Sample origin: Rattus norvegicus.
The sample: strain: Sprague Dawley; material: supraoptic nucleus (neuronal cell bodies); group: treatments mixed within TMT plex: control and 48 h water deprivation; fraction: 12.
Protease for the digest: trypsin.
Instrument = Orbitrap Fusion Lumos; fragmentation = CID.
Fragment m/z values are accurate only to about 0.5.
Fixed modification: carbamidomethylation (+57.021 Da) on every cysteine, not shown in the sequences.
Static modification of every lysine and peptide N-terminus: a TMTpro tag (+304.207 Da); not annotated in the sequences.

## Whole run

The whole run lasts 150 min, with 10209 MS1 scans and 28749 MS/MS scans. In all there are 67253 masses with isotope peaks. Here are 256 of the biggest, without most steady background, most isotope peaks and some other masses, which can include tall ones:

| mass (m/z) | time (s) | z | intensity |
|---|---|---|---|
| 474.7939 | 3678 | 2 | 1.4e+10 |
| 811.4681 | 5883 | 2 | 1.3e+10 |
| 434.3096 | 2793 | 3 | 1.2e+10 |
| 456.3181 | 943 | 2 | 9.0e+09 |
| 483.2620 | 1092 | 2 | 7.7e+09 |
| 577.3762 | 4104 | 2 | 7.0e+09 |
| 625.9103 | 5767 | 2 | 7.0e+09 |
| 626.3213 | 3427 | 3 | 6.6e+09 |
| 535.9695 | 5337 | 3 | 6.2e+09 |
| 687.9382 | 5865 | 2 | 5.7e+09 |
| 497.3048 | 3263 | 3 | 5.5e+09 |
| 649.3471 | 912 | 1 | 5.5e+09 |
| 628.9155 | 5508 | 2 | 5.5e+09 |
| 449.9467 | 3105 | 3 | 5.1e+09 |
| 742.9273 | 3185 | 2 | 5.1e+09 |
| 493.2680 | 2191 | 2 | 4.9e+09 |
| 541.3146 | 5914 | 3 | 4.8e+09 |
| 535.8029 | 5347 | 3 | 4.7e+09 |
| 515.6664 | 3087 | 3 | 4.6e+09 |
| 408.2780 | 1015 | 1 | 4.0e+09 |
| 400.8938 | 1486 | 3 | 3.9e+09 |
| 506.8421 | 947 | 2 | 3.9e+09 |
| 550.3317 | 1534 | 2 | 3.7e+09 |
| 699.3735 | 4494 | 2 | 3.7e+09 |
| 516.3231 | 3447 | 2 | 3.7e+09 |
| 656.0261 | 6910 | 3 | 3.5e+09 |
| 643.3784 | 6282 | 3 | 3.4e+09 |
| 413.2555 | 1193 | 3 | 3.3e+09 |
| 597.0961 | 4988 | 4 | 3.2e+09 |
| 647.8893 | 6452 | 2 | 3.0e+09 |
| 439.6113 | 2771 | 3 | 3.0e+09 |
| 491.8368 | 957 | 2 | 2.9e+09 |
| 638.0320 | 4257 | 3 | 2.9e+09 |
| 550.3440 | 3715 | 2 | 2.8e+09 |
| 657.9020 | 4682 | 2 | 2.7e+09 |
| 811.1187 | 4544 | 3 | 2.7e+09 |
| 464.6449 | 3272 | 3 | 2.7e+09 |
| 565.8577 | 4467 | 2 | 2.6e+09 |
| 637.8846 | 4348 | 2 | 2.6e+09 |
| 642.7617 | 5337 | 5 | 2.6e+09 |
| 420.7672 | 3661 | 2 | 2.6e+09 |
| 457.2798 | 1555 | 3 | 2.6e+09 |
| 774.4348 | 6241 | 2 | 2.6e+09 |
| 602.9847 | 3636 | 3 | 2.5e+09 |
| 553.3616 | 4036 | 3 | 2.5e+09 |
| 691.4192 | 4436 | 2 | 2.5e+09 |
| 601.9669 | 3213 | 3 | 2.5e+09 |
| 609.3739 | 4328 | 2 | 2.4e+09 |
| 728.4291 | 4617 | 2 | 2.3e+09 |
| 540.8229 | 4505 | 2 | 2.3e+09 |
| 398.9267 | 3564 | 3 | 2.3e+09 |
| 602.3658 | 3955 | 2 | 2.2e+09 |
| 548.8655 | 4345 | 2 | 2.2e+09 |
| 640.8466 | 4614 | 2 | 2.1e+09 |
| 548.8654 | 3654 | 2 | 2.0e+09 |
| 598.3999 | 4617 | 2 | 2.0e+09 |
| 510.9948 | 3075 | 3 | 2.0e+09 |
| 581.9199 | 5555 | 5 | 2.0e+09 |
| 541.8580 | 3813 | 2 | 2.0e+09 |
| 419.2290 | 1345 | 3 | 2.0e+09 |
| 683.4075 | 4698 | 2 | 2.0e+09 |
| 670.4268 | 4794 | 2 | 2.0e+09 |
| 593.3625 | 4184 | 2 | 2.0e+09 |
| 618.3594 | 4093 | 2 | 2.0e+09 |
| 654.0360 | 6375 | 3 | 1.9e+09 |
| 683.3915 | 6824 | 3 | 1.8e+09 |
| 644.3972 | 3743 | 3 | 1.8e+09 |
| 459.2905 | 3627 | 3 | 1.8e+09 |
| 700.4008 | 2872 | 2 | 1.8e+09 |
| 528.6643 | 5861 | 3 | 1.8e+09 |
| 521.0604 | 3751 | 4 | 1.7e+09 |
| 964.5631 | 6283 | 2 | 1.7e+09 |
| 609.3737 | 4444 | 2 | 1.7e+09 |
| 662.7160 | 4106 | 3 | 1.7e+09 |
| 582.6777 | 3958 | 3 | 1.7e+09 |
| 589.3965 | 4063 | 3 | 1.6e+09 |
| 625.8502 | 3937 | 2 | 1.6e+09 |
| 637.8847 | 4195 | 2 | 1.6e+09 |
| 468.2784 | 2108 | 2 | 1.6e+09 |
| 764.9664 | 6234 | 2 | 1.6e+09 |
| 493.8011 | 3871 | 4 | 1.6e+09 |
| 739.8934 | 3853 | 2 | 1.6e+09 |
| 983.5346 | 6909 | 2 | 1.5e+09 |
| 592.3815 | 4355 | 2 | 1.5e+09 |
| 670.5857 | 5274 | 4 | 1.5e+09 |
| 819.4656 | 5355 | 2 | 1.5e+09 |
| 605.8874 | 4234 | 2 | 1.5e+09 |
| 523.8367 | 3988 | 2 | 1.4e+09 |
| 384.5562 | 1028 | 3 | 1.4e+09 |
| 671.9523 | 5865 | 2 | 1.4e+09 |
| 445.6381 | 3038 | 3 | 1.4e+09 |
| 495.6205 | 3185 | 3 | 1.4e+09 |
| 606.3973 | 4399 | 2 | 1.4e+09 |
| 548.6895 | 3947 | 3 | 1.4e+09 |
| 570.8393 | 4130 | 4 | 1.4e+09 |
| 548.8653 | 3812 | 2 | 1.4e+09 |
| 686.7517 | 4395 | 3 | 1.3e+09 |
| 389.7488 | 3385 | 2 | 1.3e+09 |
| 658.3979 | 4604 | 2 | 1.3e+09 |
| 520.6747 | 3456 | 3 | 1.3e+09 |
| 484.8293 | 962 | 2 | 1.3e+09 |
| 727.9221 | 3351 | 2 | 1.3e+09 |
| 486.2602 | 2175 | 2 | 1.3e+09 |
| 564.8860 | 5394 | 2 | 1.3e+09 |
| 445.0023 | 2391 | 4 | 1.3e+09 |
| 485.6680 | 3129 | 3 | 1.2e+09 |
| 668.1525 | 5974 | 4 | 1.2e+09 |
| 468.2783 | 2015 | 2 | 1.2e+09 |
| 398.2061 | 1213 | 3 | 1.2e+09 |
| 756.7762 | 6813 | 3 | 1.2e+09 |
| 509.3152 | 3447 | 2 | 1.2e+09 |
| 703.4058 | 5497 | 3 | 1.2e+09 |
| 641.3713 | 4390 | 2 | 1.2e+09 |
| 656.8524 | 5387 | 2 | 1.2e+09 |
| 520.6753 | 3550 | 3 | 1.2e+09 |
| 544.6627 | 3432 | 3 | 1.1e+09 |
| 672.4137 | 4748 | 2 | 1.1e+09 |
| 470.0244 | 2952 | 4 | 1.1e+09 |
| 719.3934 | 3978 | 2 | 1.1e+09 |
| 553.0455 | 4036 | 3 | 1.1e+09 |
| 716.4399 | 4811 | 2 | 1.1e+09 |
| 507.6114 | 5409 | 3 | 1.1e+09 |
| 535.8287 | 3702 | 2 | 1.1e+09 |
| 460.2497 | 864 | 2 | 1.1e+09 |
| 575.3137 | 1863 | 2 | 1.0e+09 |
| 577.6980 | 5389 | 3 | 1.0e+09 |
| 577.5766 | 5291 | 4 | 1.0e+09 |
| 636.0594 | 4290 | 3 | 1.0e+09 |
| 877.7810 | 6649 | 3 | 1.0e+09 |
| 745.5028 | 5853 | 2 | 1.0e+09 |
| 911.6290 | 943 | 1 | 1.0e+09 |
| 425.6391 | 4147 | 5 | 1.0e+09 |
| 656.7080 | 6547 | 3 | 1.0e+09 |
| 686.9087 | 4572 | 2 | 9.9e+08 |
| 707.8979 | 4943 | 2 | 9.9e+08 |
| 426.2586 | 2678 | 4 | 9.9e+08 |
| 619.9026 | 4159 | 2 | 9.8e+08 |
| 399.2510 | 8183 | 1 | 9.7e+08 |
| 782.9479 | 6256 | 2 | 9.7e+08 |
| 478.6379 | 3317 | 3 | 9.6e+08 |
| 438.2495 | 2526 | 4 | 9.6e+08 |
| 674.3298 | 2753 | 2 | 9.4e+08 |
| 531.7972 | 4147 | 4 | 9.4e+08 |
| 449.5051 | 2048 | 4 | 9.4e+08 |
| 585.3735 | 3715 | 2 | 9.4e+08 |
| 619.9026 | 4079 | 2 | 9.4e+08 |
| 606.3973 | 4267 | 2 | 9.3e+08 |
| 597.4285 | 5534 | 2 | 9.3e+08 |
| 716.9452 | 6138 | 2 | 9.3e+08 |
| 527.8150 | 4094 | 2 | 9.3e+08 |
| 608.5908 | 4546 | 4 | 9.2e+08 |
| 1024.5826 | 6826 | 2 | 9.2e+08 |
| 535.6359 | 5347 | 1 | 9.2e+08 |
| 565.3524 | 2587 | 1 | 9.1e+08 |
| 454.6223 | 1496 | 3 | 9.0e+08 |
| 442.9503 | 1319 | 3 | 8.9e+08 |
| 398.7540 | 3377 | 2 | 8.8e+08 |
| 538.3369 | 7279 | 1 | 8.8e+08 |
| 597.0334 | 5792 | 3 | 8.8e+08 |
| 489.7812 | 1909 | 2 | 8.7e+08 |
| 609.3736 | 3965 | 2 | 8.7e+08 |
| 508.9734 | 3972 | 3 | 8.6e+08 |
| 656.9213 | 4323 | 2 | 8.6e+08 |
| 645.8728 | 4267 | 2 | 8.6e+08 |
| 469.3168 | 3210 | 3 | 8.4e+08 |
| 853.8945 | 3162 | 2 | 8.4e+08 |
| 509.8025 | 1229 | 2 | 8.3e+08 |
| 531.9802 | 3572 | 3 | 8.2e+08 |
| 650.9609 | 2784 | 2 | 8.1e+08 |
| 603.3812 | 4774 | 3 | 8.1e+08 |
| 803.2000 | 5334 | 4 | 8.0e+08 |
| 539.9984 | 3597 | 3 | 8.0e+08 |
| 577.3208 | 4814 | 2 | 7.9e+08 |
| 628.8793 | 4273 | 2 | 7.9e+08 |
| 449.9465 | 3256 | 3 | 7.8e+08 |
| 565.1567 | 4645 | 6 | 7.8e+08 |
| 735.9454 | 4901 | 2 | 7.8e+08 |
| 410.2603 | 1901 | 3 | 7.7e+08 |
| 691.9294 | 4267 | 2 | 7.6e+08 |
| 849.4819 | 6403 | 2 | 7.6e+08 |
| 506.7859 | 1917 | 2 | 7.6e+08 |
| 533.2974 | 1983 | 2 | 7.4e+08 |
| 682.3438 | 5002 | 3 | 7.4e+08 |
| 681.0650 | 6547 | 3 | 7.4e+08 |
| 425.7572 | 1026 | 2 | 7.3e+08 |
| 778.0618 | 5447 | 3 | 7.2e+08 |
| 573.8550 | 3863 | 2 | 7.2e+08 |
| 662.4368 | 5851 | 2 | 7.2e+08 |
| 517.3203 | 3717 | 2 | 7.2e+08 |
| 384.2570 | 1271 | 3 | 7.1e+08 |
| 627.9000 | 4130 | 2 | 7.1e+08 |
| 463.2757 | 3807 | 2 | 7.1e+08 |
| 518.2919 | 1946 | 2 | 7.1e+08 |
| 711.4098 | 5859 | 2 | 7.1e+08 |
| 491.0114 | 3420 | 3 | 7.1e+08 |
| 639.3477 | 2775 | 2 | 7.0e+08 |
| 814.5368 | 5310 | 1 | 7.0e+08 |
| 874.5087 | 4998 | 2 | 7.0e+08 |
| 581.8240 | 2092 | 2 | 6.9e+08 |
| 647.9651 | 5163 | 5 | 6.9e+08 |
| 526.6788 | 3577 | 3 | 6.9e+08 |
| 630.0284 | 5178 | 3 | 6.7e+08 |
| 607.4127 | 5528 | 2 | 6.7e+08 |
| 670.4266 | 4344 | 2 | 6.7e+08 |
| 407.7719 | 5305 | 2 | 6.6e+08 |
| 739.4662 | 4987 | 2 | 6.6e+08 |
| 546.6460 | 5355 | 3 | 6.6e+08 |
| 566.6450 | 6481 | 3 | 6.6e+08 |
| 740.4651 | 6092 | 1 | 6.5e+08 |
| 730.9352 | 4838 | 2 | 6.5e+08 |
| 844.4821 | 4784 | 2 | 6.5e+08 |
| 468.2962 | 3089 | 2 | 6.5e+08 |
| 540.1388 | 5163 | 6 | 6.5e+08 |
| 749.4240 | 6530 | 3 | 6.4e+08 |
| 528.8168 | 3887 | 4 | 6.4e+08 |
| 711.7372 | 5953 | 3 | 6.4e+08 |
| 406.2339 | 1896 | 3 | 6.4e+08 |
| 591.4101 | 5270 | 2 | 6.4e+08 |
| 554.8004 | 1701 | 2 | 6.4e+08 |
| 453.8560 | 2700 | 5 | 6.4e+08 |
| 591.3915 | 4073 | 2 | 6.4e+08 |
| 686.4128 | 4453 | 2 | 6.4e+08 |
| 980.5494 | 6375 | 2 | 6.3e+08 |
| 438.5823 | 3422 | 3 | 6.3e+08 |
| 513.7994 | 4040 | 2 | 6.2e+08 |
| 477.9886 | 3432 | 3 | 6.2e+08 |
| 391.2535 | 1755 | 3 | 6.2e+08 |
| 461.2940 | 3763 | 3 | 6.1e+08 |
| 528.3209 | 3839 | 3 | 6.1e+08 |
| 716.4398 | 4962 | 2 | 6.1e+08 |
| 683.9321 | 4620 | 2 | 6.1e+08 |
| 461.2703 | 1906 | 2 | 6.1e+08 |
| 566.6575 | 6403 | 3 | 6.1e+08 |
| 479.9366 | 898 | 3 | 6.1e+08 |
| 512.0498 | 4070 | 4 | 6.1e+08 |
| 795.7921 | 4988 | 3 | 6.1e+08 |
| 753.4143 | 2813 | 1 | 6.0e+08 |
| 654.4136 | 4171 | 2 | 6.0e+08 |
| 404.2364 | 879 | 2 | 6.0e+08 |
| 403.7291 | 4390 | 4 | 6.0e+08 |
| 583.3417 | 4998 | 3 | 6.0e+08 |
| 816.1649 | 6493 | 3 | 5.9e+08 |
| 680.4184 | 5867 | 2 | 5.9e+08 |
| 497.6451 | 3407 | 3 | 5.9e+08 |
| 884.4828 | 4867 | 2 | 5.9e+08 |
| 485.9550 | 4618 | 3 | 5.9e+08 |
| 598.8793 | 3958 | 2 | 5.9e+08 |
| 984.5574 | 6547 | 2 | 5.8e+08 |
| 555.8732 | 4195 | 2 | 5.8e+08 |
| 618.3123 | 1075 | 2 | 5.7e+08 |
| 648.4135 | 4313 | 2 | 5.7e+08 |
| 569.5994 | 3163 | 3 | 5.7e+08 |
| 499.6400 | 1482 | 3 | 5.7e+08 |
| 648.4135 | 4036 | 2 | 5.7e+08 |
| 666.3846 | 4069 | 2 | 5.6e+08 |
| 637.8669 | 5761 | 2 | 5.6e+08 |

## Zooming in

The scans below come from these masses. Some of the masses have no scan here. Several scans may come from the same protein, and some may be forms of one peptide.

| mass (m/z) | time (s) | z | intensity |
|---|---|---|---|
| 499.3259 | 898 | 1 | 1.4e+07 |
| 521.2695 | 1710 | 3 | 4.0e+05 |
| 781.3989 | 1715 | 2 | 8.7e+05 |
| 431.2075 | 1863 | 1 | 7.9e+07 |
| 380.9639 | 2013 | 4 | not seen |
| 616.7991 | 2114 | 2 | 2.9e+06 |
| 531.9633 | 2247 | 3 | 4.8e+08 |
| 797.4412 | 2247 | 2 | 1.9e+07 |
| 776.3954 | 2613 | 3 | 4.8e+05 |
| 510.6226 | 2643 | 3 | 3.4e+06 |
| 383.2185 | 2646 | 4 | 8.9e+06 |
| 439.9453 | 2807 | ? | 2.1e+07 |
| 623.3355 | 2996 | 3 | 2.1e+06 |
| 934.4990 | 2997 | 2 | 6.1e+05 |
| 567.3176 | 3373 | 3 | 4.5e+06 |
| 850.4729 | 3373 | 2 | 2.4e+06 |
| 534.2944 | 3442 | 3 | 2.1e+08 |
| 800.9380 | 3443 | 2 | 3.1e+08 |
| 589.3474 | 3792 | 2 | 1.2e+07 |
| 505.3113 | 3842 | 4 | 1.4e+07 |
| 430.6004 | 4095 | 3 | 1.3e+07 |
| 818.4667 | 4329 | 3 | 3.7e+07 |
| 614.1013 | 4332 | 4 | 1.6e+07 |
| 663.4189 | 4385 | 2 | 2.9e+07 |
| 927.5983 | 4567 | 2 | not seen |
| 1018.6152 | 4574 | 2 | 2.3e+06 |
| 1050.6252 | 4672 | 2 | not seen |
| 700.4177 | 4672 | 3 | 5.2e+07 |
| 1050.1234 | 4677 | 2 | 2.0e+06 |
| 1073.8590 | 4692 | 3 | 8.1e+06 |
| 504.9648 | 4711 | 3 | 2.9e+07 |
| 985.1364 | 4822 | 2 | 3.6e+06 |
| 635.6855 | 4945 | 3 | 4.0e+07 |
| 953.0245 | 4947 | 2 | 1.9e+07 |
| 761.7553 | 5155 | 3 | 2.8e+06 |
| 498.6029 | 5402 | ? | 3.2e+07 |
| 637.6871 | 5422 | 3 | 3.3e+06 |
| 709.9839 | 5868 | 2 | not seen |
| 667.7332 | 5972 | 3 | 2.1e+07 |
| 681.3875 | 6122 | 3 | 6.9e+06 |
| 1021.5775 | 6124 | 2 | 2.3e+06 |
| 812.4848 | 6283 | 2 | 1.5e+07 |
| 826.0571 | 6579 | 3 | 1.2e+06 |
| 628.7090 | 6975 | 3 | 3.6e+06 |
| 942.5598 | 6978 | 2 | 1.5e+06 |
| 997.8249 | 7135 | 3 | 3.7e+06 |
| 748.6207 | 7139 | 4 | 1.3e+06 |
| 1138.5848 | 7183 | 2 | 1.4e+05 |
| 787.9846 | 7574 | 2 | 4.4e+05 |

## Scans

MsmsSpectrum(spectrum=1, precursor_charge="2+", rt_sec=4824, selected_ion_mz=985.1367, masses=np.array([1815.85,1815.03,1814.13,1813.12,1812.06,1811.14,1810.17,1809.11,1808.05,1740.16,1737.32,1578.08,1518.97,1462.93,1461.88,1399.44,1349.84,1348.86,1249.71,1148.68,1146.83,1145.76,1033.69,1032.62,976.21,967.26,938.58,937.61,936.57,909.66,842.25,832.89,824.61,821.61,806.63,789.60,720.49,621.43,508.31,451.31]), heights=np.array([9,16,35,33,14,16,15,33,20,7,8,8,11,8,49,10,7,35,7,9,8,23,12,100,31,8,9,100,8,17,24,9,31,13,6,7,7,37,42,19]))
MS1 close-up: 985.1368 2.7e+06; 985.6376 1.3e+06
Annotation:
937.61: b3
1032.62: y7
1461.88: b8
508.31: y2
621.43: y3
1348.86: b7
976.21: precursor-H2O 2+
824.61: b2
1145.76: y8
451.31: y1
909.66: a3
821.61: y5
1033.69: y7 isotope
1518.97: b9
1148.68: b5
938.58: b3 isotope
1462.93: b8 isotope
1146.83: y8 isotope
1578.08: y9
789.60: y9 2+
720.49: y4
1349.84: b7 isotope
1249.71: b6
806.63: b2-H2O
Candidate: SKLPNTVLGK (99%)

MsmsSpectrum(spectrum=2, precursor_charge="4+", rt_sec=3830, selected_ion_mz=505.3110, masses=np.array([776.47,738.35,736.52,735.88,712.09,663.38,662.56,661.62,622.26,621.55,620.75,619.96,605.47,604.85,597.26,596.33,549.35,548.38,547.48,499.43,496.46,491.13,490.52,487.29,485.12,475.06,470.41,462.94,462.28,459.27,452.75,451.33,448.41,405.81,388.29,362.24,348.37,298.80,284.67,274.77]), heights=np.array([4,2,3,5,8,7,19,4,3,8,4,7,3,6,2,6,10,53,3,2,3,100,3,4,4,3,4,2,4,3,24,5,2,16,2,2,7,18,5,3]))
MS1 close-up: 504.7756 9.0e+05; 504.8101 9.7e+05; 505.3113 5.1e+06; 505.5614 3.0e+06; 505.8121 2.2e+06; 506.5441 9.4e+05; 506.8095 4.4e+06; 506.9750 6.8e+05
Annotation:
491.13: b8 3+
548.38: y2
452.75: b7 3+
662.56: y6 2+
298.80: b3 2+
405.81: b5 2+
549.35: y2 isotope
712.09: y7 2+
596.33: b3
604.85: y5 2+
451.33: y1
735.88: b8 2+
462.28: b6 2+
459.27: b2
597.26: b3 isotope
362.24: b1
Candidate: GPHVDLKDPK (99%)

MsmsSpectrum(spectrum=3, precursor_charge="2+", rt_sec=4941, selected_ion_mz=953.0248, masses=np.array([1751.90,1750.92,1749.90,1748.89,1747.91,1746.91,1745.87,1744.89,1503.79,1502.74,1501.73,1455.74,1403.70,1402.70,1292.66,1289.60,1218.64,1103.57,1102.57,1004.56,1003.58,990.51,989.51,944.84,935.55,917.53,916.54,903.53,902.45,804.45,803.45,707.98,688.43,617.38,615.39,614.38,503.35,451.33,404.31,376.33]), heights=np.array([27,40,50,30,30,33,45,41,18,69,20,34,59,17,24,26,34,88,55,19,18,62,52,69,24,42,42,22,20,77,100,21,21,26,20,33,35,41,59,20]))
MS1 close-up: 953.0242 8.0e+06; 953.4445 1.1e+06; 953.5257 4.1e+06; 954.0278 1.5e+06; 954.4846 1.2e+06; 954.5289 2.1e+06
Annotation:
803.45: b5
944.84: precursor-NH3 2+
404.31: b1
1102.57: y6
989.51: y5
916.54: b6
451.33: y1
503.35: b2
614.38: y2
617.38: b3
688.43: b4
902.45: y4
376.33: a1
1501.73: y10
1003.58: b7
1402.70: y9
Candidate: VVNADISCQYK (99%)

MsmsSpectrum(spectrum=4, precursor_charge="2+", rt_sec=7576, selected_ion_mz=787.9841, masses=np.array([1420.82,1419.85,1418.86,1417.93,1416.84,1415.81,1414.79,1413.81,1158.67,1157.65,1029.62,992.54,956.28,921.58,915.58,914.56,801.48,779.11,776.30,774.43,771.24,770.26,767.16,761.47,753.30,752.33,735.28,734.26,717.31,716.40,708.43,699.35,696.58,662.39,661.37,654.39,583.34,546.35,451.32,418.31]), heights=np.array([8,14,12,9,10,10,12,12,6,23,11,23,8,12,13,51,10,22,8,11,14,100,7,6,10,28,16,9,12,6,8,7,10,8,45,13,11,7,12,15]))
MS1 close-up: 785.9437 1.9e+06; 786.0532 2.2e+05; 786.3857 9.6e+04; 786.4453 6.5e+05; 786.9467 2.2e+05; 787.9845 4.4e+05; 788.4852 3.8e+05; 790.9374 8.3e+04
Annotation:
914.56: y8
661.37: b3
1157.65: y10
992.54: b6
779.11: precursor-H2O 2+
418.31: b1
915.58: y8 isotope
654.39: y6
921.58: b5
1029.62: y9
583.34: y5
774.43: b4
801.48: y7
662.39: b3 isotope
546.35: b2
1158.67: y10 isotope
Candidate: LQDLFAPLVVR (99%)

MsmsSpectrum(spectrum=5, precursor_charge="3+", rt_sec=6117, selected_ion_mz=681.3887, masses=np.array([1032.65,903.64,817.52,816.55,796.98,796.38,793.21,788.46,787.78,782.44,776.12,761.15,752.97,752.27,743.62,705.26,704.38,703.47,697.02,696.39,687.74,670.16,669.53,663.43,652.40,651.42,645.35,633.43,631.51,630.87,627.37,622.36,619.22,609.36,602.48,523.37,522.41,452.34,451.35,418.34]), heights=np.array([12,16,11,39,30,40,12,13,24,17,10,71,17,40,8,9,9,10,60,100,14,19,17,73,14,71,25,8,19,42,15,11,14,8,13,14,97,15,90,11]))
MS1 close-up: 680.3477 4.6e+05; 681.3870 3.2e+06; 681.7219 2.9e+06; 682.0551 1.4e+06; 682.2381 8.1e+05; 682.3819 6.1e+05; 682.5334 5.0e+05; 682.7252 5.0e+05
Annotation:
696.39: b10 2+
522.41: y2
451.35: y1
761.15: b11 2+
651.42: y3
630.87: b9 2+
796.38: b12 2+
816.55: b5
782.44: y4
903.64: b6
652.40: y3 isotope
523.37: y2 isotope
602.48: b3
1032.65: b7
418.34: b1
817.52: b5 isotope
703.47: b4
633.43: y3-H2O
Candidate: ILATLSENNMEAK (99%)

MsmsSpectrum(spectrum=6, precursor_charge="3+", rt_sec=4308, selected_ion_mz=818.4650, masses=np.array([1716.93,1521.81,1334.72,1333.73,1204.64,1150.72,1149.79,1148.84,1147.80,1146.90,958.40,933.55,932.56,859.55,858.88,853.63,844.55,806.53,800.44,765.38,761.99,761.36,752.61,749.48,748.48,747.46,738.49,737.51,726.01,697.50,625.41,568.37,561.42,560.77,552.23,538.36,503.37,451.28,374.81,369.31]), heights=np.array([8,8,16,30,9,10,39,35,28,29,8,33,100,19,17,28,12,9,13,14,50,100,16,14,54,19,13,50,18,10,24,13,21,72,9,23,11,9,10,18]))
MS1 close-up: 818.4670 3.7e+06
Annotation:
761.36: b10 2+
932.56: y6
560.77: b5 2+
748.48: y4
737.51: b1
933.55: y6 isotope
1333.73: y11
853.63: b12 2+
625.41: b6 2+
538.36: y2
369.31: b1 2+
726.01: b9 2+
858.88: y15 2+
752.61: b10-H2O 2+
1334.72: y11 isotope
749.48: y4 isotope
738.49: b1 isotope
844.55: b12-H2O 2+
503.37: b4 2+
697.50: b8 2+
374.81: y4 2+
1204.64: y10
806.53: a2
451.28: y1
1716.93: y15
958.40: b14 2+
1521.81: b10
Candidate: KPGNN(+0.98)EGSGAPSPLSK (90%) or KPGN(+0.98)NEGSGAPSPLSK (10%)
The peaks do not settle the modification site.

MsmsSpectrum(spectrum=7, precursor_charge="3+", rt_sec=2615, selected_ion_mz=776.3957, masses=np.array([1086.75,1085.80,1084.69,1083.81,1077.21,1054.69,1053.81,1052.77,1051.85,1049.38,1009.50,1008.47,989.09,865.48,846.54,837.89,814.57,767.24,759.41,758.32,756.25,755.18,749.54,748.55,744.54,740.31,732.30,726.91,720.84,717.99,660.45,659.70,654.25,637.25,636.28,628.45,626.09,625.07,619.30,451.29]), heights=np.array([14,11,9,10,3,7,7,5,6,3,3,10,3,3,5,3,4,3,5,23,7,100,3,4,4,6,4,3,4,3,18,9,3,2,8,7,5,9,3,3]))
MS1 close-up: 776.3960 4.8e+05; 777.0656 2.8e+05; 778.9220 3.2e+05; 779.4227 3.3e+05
Annotation:
758.32: y3
660.45: y5 2+
1008.47: b6
636.28: b3
740.31: y3-H2O
846.54: y8 2+
759.41: y3 isotope
720.84: b7 2+
1009.50: b6 isotope
717.99: y6 2+
451.29: y1
637.25: b3 isotope
Candidate: SEDQEDKECM(+15.99)K (99%)

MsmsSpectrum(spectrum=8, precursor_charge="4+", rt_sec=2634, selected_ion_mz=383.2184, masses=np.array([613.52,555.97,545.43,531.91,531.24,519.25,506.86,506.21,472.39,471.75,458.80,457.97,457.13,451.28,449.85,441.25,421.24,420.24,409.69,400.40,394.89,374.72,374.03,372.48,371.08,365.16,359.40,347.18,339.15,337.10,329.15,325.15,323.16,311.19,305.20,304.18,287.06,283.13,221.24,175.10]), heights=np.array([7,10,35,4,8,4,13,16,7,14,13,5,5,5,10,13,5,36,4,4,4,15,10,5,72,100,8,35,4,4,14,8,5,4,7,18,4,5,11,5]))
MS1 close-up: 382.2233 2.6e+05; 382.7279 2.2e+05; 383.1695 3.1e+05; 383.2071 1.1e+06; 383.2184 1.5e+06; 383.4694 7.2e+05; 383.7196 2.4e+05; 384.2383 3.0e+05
Annotation:
371.08: y9 3+
420.24: b1
545.43: b7 2+
304.18: y2
506.21: y8 2+
471.75: b6 2+
441.25: y3
221.24: y3 2+
555.97: y9 2+
449.85: y7 2+
323.16: y5 2+
175.10: y1
421.24: b1 isotope
519.25: b2
Candidate: DVLRPGFHER (99%)

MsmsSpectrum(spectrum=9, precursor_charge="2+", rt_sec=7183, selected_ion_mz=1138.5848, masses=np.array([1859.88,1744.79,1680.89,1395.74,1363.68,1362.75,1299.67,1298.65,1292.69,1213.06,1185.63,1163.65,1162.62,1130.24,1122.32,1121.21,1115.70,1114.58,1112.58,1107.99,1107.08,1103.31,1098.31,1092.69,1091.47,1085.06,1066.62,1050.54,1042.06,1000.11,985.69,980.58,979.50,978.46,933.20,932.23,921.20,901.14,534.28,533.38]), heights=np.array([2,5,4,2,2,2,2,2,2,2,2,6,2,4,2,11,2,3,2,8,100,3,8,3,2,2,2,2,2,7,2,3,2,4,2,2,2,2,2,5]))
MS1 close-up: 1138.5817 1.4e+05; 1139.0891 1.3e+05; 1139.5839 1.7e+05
Annotation:
533.38: b2
978.46: y8
1114.58: b7
985.69: b6
979.50: y8 isotope
1091.47: y9
1395.74: b10-NH3
1115.70: b7 isotope
534.28: b2 isotope
1298.65: b9
1185.63: b8
Candidate: LDFSM(+15.99)AEALNQEFLATR (90%)

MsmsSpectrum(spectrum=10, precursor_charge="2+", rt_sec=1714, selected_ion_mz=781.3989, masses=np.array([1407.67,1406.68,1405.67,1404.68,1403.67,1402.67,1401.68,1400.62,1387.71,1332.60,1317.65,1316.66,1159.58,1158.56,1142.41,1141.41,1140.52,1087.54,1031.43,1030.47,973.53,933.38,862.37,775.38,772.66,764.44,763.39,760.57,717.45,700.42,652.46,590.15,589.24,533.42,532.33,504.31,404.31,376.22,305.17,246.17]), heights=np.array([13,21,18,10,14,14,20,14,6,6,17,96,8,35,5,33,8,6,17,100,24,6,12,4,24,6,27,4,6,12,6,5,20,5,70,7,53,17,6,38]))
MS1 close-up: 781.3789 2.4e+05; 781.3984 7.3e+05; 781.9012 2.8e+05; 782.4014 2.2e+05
Annotation:
1030.47: y11
1316.66: b11
532.33: b2
404.31: b1
246.17: y2
1158.56: y12
772.66: precursor-H2O 2+
973.53: b7
589.24: y6
376.22: a1
1031.43: y11 isotope
1317.65: b11 isotope
700.42: b4
862.37: y9
1159.58: y12 isotope
1140.52: y12-H2O
504.31: a2
933.38: y10
1387.71: b12
1087.54: b8
533.42: b2 isotope
590.15: y6 isotope
775.38: y8
Candidate: VQPASGENGGDAR (99%)

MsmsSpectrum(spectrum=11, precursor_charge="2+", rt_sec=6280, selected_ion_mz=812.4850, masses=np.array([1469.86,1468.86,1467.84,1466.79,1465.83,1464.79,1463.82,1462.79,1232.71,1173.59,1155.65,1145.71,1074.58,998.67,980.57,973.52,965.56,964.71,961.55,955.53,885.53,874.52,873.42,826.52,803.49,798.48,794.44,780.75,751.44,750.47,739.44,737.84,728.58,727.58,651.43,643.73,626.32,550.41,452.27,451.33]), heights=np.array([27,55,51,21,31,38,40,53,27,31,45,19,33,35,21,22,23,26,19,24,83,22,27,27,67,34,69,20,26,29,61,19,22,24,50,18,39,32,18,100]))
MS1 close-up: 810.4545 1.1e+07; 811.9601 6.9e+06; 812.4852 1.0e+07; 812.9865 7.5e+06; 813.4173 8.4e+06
Annotation:
451.33: y1 or a2
885.53: y5
803.49: precursor-H2O 2+
739.44: b4
651.43: y3
1155.65: b8-H2O
626.32: b3
998.67: y6
798.48: y4
1074.58: b7
550.41: y2
1173.59: b8
1232.71: y8
826.52: b5
955.53: b6-H2O
973.52: b6
980.57: y6-H2O
1145.71: y7
Candidate: SSFLSFTVK (99%)

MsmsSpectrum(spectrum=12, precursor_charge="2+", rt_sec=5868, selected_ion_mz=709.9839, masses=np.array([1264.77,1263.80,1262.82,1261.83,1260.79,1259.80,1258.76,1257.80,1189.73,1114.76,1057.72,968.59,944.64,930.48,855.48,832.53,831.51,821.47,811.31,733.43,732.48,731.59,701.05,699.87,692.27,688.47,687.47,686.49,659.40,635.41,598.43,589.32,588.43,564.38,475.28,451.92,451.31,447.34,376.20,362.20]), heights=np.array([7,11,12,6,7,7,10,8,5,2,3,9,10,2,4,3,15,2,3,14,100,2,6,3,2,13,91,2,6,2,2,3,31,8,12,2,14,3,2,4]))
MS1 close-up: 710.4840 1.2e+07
Annotation:
732.48: y4
687.47: b4
588.43: b3
831.51: y5
733.43: y4 isotope
451.31: y1
688.47: b4 isotope
475.28: b2
944.64: y6
968.59: b7
564.38: y2
701.05: precursor-H2O 2+
659.40: a4
855.48: b6
362.20: b1
589.32: b3 isotope
832.53: y5 isotope
1057.72: y7
447.34: a2
635.41: y3
Candidate: GLLVPALK (99%)

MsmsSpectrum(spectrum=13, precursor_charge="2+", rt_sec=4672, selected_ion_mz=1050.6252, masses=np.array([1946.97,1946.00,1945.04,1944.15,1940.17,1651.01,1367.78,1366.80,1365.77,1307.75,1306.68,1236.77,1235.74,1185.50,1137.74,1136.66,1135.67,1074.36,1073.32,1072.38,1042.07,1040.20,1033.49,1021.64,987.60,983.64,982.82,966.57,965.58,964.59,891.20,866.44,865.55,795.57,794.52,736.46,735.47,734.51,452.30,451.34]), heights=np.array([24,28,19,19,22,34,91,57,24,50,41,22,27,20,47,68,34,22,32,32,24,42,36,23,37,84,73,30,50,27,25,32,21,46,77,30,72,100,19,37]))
Annotation:
734.51: y4
794.52: b2
795.57: b2 isotope
451.34: y1
1135.67: b5
964.59: y6
1042.07: precursor-NH3 2+
1365.77: b7
865.55: y5
Candidate: GKPEDVMPSVK via the M+1 peak (99%)

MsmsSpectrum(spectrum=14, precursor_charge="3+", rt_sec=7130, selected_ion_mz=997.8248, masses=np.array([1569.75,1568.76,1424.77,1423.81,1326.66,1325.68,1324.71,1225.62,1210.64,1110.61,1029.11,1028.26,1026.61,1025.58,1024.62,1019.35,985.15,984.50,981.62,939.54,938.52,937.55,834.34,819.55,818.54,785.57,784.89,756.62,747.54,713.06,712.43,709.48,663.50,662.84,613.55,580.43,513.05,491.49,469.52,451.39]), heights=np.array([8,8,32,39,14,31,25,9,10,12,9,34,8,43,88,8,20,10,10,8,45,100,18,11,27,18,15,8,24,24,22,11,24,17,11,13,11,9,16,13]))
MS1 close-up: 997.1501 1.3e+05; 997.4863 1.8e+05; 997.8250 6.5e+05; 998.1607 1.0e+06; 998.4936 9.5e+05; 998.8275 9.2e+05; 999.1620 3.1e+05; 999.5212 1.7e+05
Annotation:
937.55: y5
1024.62: y6
938.52: y5 isotope
1025.58: y6 isotope
1423.81: b10
1028.26: b16 2+
1424.77: b10 isotope
1325.68: y8
818.54: b5
1324.71: b9
747.54: b4
663.50: y8 2+
712.43: b10 2+
834.34: y12 2+ or b13 2+
469.52: y5 2+
784.89: y11 2+
1326.66: y8 isotope
580.43: y2
451.39: y1
1110.61: b7
819.55: b5 isotope
513.05: y6 2+
613.55: b8 2+
709.48: y3
981.62: b6
1210.64: y7
984.50: b15 2+
1225.62: b8
491.49: b6 2+
1568.76: y11
756.62: y10 2+
1569.75: y11 isotope
Candidate: TNNIAYEDVVGGEDWSPMEEK (99%)

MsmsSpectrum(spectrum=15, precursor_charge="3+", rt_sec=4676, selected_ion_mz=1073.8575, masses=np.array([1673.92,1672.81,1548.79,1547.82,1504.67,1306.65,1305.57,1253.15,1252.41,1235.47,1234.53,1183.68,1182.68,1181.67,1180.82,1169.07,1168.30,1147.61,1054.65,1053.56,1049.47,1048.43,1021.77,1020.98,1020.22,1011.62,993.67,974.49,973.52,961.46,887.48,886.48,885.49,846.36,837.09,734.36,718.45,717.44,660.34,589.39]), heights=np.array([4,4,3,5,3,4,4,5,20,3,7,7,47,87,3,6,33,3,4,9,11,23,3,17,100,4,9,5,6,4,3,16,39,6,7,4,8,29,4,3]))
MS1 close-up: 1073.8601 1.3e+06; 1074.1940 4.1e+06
Annotation:
1020.22: y23 2+
1181.67: b9
1182.68: b9 isotope
885.49: b6
1168.30: y26 2+
717.44: b4 or y16 2+
1048.43: y12
1252.41: y28 2+
886.48: b6 isotope
1049.47: y12 isotope
993.67: b18 2+
1053.56: b8
1234.53: y14
837.09: y19 2+
846.36: y10
1547.82: b13
961.46: y11
1305.57: y15
1673.92: y19 isotope
1306.65: y15 isotope
1672.81: y19
660.34: y8
1054.65: b8 isotope
1548.79: b13 isotope
1147.61: y13
1504.67: y17
1235.47: y14 isotope
589.39: b3
Candidate: GNLQPAPAQPPGDPAAQASVSN(+0.98)GEDAGGGAGR (90%)

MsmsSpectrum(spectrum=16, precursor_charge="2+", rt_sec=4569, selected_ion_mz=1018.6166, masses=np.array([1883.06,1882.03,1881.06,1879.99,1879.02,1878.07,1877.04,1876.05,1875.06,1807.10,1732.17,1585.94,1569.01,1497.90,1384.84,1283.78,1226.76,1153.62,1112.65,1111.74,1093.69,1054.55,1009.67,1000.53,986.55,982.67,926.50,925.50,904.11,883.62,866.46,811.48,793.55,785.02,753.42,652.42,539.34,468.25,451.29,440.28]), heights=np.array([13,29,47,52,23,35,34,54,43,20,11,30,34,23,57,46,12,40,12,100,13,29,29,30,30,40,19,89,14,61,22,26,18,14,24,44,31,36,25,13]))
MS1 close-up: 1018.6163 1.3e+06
Annotation:
1111.74: y4
925.50: b6
883.62: y2
1384.84: y7
1283.78: y6
652.42: b3
1153.62: b8
982.67: y3
468.25: b1
1569.01: y9
539.34: b2
1585.94: b9
1054.55: b7
1009.67: precursor-H2O 2+
451.29: y1
753.42: b4
1497.90: y8
926.50: b6 isotope
793.55: b9 2+
785.02: y9 2+
1093.69: y4-H2O
440.28: a1
1112.65: y4 isotope
1226.76: y5
Candidate: YALTGDEVKK (99%)

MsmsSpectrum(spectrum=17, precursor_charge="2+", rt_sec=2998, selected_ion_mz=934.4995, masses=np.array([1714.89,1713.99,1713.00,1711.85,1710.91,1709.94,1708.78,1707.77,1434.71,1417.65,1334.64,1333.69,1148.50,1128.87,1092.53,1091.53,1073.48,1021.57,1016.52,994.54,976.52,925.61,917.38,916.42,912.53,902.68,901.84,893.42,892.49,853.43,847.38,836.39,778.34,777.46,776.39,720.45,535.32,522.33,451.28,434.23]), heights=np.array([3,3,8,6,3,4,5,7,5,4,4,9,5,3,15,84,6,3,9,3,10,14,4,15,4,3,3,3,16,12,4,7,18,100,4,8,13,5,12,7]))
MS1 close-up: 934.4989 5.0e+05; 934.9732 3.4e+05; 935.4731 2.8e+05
Annotation:
777.46: y5
1091.53: b7
778.34: y5 isotope
892.49: y6
1092.53: b7 isotope
925.61: precursor-H2O 2+
535.32: b2
451.28: y1
976.52: b6
1333.69: y10
720.45: y4
1073.48: b7-H2O
522.33: y2
1148.50: b8
1434.71: y11
847.38: b5
1417.65: b11
1334.64: y10 isotope
1021.57: y7
893.42: y6 isotope
Candidate: ETPSQEN(+0.98)GPTAK (99%)

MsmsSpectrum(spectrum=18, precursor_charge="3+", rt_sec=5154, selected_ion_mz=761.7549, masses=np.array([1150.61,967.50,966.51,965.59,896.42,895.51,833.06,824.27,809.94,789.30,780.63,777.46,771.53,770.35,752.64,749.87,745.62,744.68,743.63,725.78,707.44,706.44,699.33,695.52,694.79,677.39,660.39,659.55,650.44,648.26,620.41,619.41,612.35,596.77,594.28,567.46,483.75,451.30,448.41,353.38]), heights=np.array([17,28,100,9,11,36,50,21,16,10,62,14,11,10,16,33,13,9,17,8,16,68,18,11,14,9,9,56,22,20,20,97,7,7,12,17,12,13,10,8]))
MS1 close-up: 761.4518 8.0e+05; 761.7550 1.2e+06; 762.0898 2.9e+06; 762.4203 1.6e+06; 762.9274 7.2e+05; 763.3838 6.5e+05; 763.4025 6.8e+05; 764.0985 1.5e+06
Annotation:
966.51: b7
619.41: y3
706.44: y4
780.63: b14-H2O 2+
659.55: y11 2+
833.06: b15 2+
895.51: b6
967.50: b7 isotope
650.44: y11-H2O 2+
620.41: y3 isotope
567.46: y9 2+
1150.61: b9
707.44: y4 isotope
777.46: y5
451.30: y1
483.75: b7 2+ or y7 2+
896.42: b6 isotope
448.41: b6 2+
789.30: b14 2+
965.59: y7
677.39: b4
Candidate: SVDAFAAPSPASTASPAK (99%)

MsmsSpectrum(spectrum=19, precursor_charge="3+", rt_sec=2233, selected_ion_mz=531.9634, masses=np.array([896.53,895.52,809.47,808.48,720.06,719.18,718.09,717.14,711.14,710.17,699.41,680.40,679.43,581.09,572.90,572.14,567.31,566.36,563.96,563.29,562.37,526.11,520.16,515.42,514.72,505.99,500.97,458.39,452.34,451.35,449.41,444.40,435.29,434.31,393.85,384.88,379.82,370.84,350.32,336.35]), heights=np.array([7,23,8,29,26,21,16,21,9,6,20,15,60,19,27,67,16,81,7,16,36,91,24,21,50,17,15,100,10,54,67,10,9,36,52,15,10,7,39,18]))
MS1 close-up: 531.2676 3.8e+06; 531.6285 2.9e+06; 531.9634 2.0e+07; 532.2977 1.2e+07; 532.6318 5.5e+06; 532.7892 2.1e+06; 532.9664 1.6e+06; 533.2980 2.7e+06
Annotation:
458.39: b5 2+
526.11: precursor-H2O 3+
566.36: y2
449.41: b5-H2O 2+
679.43: y3
451.35: y1
393.85: b4 2+
514.72: b6 2+
350.32: b3 2+
562.37: b2
434.31: b1
808.48: y4
895.52: y5
699.41: b3
581.09: y7 2+
505.99: b6-H2O 2+
563.29: b2 isotope
567.31: y2 isotope
384.88: b4-H2O 2+
680.40: y3 isotope
452.34: y1 isotope
435.29: b1 isotope
809.47: y4 isotope
896.53: y5 isotope
Candidate: EQHSELDK (99%)

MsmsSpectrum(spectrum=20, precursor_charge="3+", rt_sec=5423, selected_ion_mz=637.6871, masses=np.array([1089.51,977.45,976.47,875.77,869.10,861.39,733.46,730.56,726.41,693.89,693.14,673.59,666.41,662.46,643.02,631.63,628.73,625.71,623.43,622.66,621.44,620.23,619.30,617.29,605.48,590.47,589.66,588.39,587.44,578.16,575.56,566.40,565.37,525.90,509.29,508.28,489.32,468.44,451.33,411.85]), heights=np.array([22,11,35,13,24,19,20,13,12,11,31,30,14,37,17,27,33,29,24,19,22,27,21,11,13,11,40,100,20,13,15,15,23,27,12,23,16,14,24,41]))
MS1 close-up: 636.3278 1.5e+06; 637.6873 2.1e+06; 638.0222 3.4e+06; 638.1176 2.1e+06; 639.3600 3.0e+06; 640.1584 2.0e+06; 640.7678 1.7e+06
Annotation:
588.39: b3
411.85: b5 2+
589.66: b8 2+
662.46: y11 2+
976.47: y8
525.90: b7 2+
631.63: precursor-H2O 3+
620.23: y5
869.10: b13 2+
1089.51: y9
733.46: y6
861.39: y7
489.32: b2
468.44: b6 2+
726.41: b10 2+
977.45: y8 isotope
Candidate: ALVPHLDQLCVADR (99%)

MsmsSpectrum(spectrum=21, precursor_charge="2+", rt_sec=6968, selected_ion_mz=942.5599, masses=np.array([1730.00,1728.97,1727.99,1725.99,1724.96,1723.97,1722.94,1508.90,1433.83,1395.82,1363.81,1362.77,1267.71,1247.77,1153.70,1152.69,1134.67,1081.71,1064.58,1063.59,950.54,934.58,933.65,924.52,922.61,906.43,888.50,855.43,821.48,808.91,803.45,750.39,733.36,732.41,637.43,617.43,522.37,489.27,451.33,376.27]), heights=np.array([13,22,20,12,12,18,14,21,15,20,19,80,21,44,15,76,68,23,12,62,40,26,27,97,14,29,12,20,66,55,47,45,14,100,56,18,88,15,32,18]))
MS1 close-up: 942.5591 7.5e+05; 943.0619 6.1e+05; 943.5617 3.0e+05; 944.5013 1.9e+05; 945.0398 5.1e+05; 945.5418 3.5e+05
Annotation:
732.41: b4
522.37: y2
1362.77: b10
1152.69: y8
1134.67: b8
821.48: y5
1063.59: b7
637.43: y3
803.45: b5
750.39: y4
1247.77: b9
950.54: b6
451.33: y1
933.65: precursor-H2O 2+
934.58: y6
1081.71: y7
1508.90: y11
1267.71: y9
1395.82: y10
1363.81: b10 isotope
376.27: b1
617.43: b3
1433.83: b11
1153.70: y8 isotope
489.27: b2
733.36: b4 isotope
922.61: a6
1064.58: b7 isotope
Candidate: ALQDAFLAIDAK (99%)

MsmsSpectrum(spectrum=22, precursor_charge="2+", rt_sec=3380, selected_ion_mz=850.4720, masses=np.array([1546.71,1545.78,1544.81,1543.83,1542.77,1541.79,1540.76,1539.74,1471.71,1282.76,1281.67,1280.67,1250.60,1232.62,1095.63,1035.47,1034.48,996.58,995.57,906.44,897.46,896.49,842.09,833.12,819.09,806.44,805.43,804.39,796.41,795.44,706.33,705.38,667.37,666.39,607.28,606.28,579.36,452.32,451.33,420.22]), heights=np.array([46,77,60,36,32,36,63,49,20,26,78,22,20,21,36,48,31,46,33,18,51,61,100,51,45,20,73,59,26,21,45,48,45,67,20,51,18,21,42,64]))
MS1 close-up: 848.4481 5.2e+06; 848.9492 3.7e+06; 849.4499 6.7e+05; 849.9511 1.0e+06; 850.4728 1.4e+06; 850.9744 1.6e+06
Annotation:
666.39: y3
420.22: b1
896.49: y5
804.39: b5
606.28: b3
705.38: b4
451.33: y1
995.57: y6
1034.48: b7
1280.67: y9
795.44: y4
1232.62: b9-NH3
607.28: b3 isotope
579.36: y2
Candidate: DGEVVTESQK (99%)

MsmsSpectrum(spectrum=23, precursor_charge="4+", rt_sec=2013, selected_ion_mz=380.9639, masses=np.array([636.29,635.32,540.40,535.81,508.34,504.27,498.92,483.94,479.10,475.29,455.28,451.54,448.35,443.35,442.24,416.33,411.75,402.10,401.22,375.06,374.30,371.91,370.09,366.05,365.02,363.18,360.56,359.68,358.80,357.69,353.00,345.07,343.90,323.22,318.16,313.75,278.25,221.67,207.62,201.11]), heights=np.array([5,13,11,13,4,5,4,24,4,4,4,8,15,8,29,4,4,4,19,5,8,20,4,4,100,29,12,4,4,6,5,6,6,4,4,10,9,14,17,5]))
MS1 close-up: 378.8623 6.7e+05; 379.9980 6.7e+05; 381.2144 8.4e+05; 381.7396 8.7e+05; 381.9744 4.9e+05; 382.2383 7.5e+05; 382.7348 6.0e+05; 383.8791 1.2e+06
Annotation:
442.24: b1
483.94: y8 2+
401.22: y3
448.35: y7 2+
221.67: b1 2+
635.32: y5
540.40: y9 2+
313.75: b3 2+
278.25: b2 2+
443.35: b1 isotope
636.29: y5 isotope
402.10: y3 isotope
318.16: y5 2+
Candidate: HLALM(+15.99)PHPER (98%)

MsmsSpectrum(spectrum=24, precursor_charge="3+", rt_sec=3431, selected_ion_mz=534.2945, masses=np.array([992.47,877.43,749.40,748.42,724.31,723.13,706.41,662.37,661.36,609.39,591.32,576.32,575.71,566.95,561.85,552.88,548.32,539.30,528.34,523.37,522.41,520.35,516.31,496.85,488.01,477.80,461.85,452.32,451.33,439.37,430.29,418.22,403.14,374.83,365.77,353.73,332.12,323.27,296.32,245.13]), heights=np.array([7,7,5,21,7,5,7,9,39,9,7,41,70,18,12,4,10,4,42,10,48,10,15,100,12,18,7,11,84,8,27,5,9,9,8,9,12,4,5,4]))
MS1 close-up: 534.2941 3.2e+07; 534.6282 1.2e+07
Annotation:
496.85: b6 2+
451.33: y1
575.71: b8 2+
528.34: precursor-H2O 3+
661.36: b3
430.29: b5-H2O 2+
748.42: b4
566.95: b8-H2O 2+
488.01: b6-H2O 2+
452.32: y1 isotope
548.32: b2
520.35: a2 or y2-H2O
353.73: y4-H2O 2+
609.39: y3
374.83: b4 2+
662.37: b3 isotope
439.37: b5 2+
365.77: b4-H2O 2+
877.43: b5
992.47: b6
724.31: y4
461.85: y6-H2O 2+
706.41: y4-H2O
749.40: b4 isotope
418.22: y5-H2O 2+
Candidate: DQLSEDASK (99%)

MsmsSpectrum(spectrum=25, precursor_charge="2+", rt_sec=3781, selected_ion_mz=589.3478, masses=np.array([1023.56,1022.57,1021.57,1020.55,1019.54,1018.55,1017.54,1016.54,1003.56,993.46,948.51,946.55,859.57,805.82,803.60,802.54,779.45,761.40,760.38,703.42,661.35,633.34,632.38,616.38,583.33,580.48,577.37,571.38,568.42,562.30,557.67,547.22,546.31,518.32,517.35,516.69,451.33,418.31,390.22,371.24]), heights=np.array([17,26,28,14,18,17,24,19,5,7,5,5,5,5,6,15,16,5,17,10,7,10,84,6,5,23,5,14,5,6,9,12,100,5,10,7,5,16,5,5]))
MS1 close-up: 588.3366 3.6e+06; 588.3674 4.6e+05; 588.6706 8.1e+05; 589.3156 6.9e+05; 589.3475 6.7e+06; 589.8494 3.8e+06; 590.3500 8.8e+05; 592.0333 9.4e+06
Annotation:
546.31: y6
632.38: b3
580.48: precursor-H2O 2+
760.38: y8
418.31: b1
802.54: b5
547.22: y6 isotope
517.35: b2
703.42: b4
633.34: b3 isotope
661.35: y7
803.60: b5 isotope
1003.56: b8
390.22: a1
859.57: b6
761.40: y8 isotope
946.55: b7
Candidate: LVN(+0.98)AVGSGR (99%)

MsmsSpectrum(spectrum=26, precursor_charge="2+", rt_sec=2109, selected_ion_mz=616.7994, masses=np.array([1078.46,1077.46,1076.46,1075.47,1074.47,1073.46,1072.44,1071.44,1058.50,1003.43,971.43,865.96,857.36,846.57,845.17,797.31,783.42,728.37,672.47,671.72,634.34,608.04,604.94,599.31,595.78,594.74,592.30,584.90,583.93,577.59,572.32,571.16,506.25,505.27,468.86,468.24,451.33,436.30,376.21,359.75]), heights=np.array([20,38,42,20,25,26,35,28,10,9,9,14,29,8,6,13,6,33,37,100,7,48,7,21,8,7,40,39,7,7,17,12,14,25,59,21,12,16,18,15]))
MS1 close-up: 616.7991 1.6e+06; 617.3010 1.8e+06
Annotation:
608.04: precursor-H2O 2+
728.37: b3
857.36: b4
505.27: y4
599.31: b2
376.21: y3
436.30: b1
797.31: y6
1058.50: b6
971.43: b5
634.34: y5
Candidate: MYEENSR (99%)

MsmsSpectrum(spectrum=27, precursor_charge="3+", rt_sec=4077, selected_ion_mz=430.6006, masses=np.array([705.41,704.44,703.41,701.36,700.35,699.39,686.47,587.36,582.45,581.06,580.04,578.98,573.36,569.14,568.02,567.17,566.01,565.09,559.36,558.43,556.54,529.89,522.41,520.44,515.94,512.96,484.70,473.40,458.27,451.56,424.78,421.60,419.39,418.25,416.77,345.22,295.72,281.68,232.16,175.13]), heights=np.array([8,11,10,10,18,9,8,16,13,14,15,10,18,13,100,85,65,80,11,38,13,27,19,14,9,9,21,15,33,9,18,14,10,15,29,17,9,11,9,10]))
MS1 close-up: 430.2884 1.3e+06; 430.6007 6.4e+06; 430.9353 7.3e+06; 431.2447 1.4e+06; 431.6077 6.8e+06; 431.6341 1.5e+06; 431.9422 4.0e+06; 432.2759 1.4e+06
Annotation:
558.43: b7 2+
458.27: y4
416.77: b4 2+
529.89: b6 2+
573.36: b2-NH3
700.35: y6
424.78: precursor-H2O 3+
345.22: y3
587.36: y5
473.40: b5 2+
703.41: b3
175.13: y1
701.36: y6 isotope
295.72: b2 2+
232.16: y2
686.47: b3-NH3
Candidate: RELELLGR (99%)

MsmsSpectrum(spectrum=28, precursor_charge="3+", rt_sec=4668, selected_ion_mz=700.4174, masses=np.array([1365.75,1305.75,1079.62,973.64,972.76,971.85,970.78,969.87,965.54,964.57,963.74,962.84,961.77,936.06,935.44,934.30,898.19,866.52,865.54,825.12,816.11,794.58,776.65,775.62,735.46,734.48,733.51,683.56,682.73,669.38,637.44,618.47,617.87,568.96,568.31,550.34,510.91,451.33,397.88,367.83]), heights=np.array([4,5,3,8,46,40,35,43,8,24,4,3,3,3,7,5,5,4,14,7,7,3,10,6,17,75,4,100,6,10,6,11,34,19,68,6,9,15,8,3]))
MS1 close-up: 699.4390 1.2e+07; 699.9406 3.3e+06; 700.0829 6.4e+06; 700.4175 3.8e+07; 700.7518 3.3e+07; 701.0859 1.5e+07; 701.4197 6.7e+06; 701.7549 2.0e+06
Annotation:
683.56: b7 2+
734.48: y4
568.31: b5 2+
617.87: b6 2+
964.57: y6
735.46: y4 isotope
451.33: y1
865.54: y5
776.65: b2-H2O
510.91: b4 2+
965.54: y6 isotope
397.88: b2 2+
825.12: b10 2+
816.11: b10-H2O 2+
637.44: y3
775.62: b9 2+
550.34: y2
1305.75: y9
1365.75: b7
866.52: y5 isotope
1079.62: y7
794.58: b2
367.83: y4 2+
Candidate: GKPEDVMPSVK (99%)

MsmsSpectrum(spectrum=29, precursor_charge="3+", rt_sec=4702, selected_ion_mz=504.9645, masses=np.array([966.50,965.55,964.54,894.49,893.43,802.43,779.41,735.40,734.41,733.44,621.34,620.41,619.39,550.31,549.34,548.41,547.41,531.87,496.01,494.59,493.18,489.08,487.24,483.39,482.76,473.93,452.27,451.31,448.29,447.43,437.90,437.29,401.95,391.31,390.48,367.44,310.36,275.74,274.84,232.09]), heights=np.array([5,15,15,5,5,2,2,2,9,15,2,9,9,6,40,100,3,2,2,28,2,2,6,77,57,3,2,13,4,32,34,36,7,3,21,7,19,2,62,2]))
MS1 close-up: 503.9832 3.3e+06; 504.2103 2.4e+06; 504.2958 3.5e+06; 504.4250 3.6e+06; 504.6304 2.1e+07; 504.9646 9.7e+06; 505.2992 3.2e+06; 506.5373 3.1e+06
Annotation:
548.41: y2
274.84: y2 2+
482.76: b6 2+
549.34: y2 isotope
447.43: b5 2+
390.48: y4 2+
310.36: y3 2+
733.44: b4
964.54: b6
451.31: y1
620.41: b3
734.41: b4 isotope
619.39: y3
367.44: b4 2+
893.43: b5
473.93: b6-H2O 2+
621.34: b3 isotope
779.41: y4
452.27: y1 isotope
Candidate: SDLICAPK via the M+1 peak (85%) or MPSLTMPK (10%)
Another sequence also explains some of the peaks.

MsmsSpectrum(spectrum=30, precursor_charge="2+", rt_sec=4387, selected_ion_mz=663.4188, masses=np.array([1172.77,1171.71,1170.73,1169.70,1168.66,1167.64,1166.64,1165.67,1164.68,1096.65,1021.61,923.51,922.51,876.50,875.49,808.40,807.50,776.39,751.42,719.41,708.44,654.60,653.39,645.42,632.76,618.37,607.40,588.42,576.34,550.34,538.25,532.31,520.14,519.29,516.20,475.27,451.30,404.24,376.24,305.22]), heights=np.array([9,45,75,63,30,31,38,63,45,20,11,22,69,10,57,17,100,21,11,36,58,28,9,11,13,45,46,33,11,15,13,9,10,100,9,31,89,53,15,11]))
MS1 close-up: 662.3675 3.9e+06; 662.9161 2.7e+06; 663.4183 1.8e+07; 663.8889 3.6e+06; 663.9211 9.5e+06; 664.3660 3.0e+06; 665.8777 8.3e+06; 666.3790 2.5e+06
Annotation:
519.29: b2
807.50: y5
451.30: y1
922.51: y6
708.44: y4
875.49: b6
404.24: b1
607.40: y3
618.37: b3
719.41: b4
654.60: precursor-H2O 2+
923.51: y6 isotope
776.39: b5
808.40: y5 isotope
550.34: y2
376.24: a1
876.50: b6 isotope
520.14: b2 isotope
532.31: y2-H2O
Candidate: VDVTGVK (99%)

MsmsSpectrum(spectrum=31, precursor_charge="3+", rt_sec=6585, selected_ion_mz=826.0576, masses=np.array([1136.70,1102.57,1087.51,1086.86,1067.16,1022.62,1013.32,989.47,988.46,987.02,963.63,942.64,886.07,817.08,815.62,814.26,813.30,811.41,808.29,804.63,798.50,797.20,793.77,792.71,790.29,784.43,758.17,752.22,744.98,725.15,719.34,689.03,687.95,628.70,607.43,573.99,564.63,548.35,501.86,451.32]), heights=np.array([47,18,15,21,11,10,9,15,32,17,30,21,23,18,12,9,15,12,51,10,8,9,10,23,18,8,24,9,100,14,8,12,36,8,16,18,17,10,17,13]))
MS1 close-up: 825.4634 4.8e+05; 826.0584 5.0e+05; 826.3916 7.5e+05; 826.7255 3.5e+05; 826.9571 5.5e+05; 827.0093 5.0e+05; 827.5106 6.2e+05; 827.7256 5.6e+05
Annotation:
744.98: b11 2+
1136.70: b18 2+
687.95: b10 2+
988.46: y8
886.07: b14 2+
1086.86: b17 2+
942.64: b15 2+
573.99: b8 2+
1102.57: y9
501.86: b6 2+
989.47: y8 isotope
1022.62: b16 2+
784.43: b12-H2O 2+
Candidate: HFGCPVGSPMNPGQLCEVW (99%)

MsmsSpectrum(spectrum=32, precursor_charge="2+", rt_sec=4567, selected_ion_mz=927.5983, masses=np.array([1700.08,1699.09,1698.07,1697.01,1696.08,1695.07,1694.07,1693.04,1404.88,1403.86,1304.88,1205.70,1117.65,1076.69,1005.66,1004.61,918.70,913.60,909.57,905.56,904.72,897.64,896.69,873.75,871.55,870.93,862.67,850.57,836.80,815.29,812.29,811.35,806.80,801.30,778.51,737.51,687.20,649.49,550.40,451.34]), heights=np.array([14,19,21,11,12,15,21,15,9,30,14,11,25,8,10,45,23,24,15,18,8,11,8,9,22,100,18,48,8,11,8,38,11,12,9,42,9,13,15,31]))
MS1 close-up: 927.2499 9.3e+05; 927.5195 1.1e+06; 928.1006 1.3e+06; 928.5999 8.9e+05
Annotation:
850.57: b2
1004.61: y6
737.51: b1
451.34: y1
1403.86: b7
1117.65: y7
918.70: precursor-H2O 2+
550.40: y2
1304.88: b6
649.49: y3
1205.70: b5
1005.66: y6 isotope
778.51: y4
1404.88: b7 isotope
1076.69: b4
Candidate: KLPEEVVK (99%)

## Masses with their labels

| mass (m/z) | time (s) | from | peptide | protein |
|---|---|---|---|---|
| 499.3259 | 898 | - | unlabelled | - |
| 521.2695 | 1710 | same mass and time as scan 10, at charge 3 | VQPASGENGGDAR | Osbp |
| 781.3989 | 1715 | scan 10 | VQPASGENGGDAR | Osbp |
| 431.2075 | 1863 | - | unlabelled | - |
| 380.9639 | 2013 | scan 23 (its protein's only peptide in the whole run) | HLALM(+15.99)PHPER | Pfas (rests on one peptide) |
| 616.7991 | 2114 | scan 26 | MYEENSR | Scg2 |
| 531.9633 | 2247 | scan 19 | EQHSELDK | Prph |
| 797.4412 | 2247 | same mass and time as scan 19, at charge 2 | EQHSELDK | Prph |
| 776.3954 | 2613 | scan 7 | SEDQEDKECM(+15.99)K | Sos1 |
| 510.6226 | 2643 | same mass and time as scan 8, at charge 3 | DVLRPGFHER | Sos1 |
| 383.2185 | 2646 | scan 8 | DVLRPGFHER | Sos1 |
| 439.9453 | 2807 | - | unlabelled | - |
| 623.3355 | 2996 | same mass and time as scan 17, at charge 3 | ETPSQEN(+0.98)GPTAK | Ppm1g |
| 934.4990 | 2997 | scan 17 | ETPSQEN(+0.98)GPTAK | Ppm1g |
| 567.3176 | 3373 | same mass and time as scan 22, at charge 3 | DGEVVTESQK | a variant or close relative of Prph |
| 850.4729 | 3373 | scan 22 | DGEVVTESQK | a variant or close relative of Prph |
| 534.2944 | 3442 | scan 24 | DQLSEDASK | Scg2 |
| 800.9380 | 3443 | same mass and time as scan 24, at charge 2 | DQLSEDASK | Scg2 |
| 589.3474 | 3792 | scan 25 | LVN(+0.98)AVGSGR | Scg2 |
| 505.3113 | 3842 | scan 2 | GPHVDLKDPK | Ahnak2 |
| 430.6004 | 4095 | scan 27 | RELELLGR | Prph |
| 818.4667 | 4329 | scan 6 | KPGNN(+0.98)EGSGAPSPLSK (site uncertain) | Snap91 |
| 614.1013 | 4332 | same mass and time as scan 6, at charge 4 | KPGNN(+0.98)EGSGAPSPLSK (site uncertain) | Snap91 |
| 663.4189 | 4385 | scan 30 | VDVTGVK | Ahnak2 |
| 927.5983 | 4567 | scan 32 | KLPEEVVK | Snrnp200 |
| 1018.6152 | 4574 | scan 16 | YALTGDEVKK | Rps4x |
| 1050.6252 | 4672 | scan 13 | GKPEDVMPSVK via the M+1 peak | Ubfd1 |
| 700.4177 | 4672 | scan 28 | GKPEDVMPSVK | Ubfd1 |
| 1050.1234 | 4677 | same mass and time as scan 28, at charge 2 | GKPEDVMPSVK | Ubfd1 |
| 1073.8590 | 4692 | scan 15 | GNLQPAPAQPPGDPAAQASVSN(+0.98)GEDAGGGAGR | Ubfd1 |
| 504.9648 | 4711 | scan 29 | SDLICAPK via the M+1 peak | Coro1c |
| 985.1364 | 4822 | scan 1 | SKLPNTVLGK | Ehd1 |
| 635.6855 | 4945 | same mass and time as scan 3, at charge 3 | VVNADISCQYK | Pam |
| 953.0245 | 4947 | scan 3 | VVNADISCQYK | Pam |
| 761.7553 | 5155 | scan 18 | SVDAFAAPSPASTASPAK | a variant or close relative of Snap91 |
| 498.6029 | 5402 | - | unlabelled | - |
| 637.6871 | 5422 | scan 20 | ALVPHLDQLCVADR | Pam |
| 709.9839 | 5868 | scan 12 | GLLVPALK | Sos1 |
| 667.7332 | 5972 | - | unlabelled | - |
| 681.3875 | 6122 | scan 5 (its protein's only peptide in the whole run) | ILATLSENNMEAK | Mrpl46 (rests on one peptide) |
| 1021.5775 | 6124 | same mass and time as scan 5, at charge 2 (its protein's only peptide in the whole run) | ILATLSENNMEAK | Mrpl46 (rests on one peptide) |
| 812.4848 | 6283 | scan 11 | SSFLSFTVK | Cadps |
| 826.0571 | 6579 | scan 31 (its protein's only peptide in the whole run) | HFGCPVGSPMNPGQLCEVW | Ece2 (rests on one peptide) |
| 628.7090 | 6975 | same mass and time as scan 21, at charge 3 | ALQDAFLAIDAK | Ppm1g |
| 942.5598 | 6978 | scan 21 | ALQDAFLAIDAK | Ppm1g |
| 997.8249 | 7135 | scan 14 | TNNIAYEDVVGGEDWSPMEEK | Scg2 |
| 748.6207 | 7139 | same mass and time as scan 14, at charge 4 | TNNIAYEDVVGGEDWSPMEEK | Scg2 |
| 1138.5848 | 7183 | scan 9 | LDFSM(+15.99)AEALNQEFLATR | Prph |
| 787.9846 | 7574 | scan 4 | LQDLFAPLVVR | Cadps |

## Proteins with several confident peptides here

- Scans 2 and 30: 2 peptides of AHNAK nucleoprotein 2 (Ahnak2, A0A8I6AAE1). These scans cover residues 171-187 of its 7434 residues.
- Scans 3 and 20: 2 peptides of Peptidylglycine alpha-amidating monooxygenase (Pam, P14925). These scans cover residues 220-230 and 693-706 of its 976 residues.
- Scans 4 and 11: 2 peptides of Calcium-dependent secretion activator 1 (Cadps, Q62717). These scans cover residues 958-968 and 1142-1150 of its 1289 residues.
- Scans 6 and 18: 2 peptides of Clathrin coat assembly protein AP180 (Snap91, Q05140) or of its close relatives.
- Scans 7, 8 and 12: 3 peptides of Son of sevenless homolog 1 (Drosophila) (Sos1, A6H9Q3). These scans cover residues 21-28, 301-310 and 364-374 of its 1319 residues.
- Scans 9, 19, 22 and 27: 4 peptides of Peripherin (Prph, P21807) or of its close relatives.
- Scans 13, 15 and 28: 2 peptides of Ubiquitin domain-containing protein UBFD1 (Ubfd1, A6I8V8). These scans cover residues 111-142 and 256-266 of its 368 residues.
- Scans 14, 24, 25 and 26: 4 peptides of Secretogranin-2 (Scg2, P10362). These scans cover residues 171-177, 238-258, 303-311 and 319-327 of its 619 residues.
- Scans 17 and 21: 2 peptides of Protein phosphatase 1G (Ppm1g, F1LNI5). These scans cover residues 93-104 and 198-209 of its 542 residues.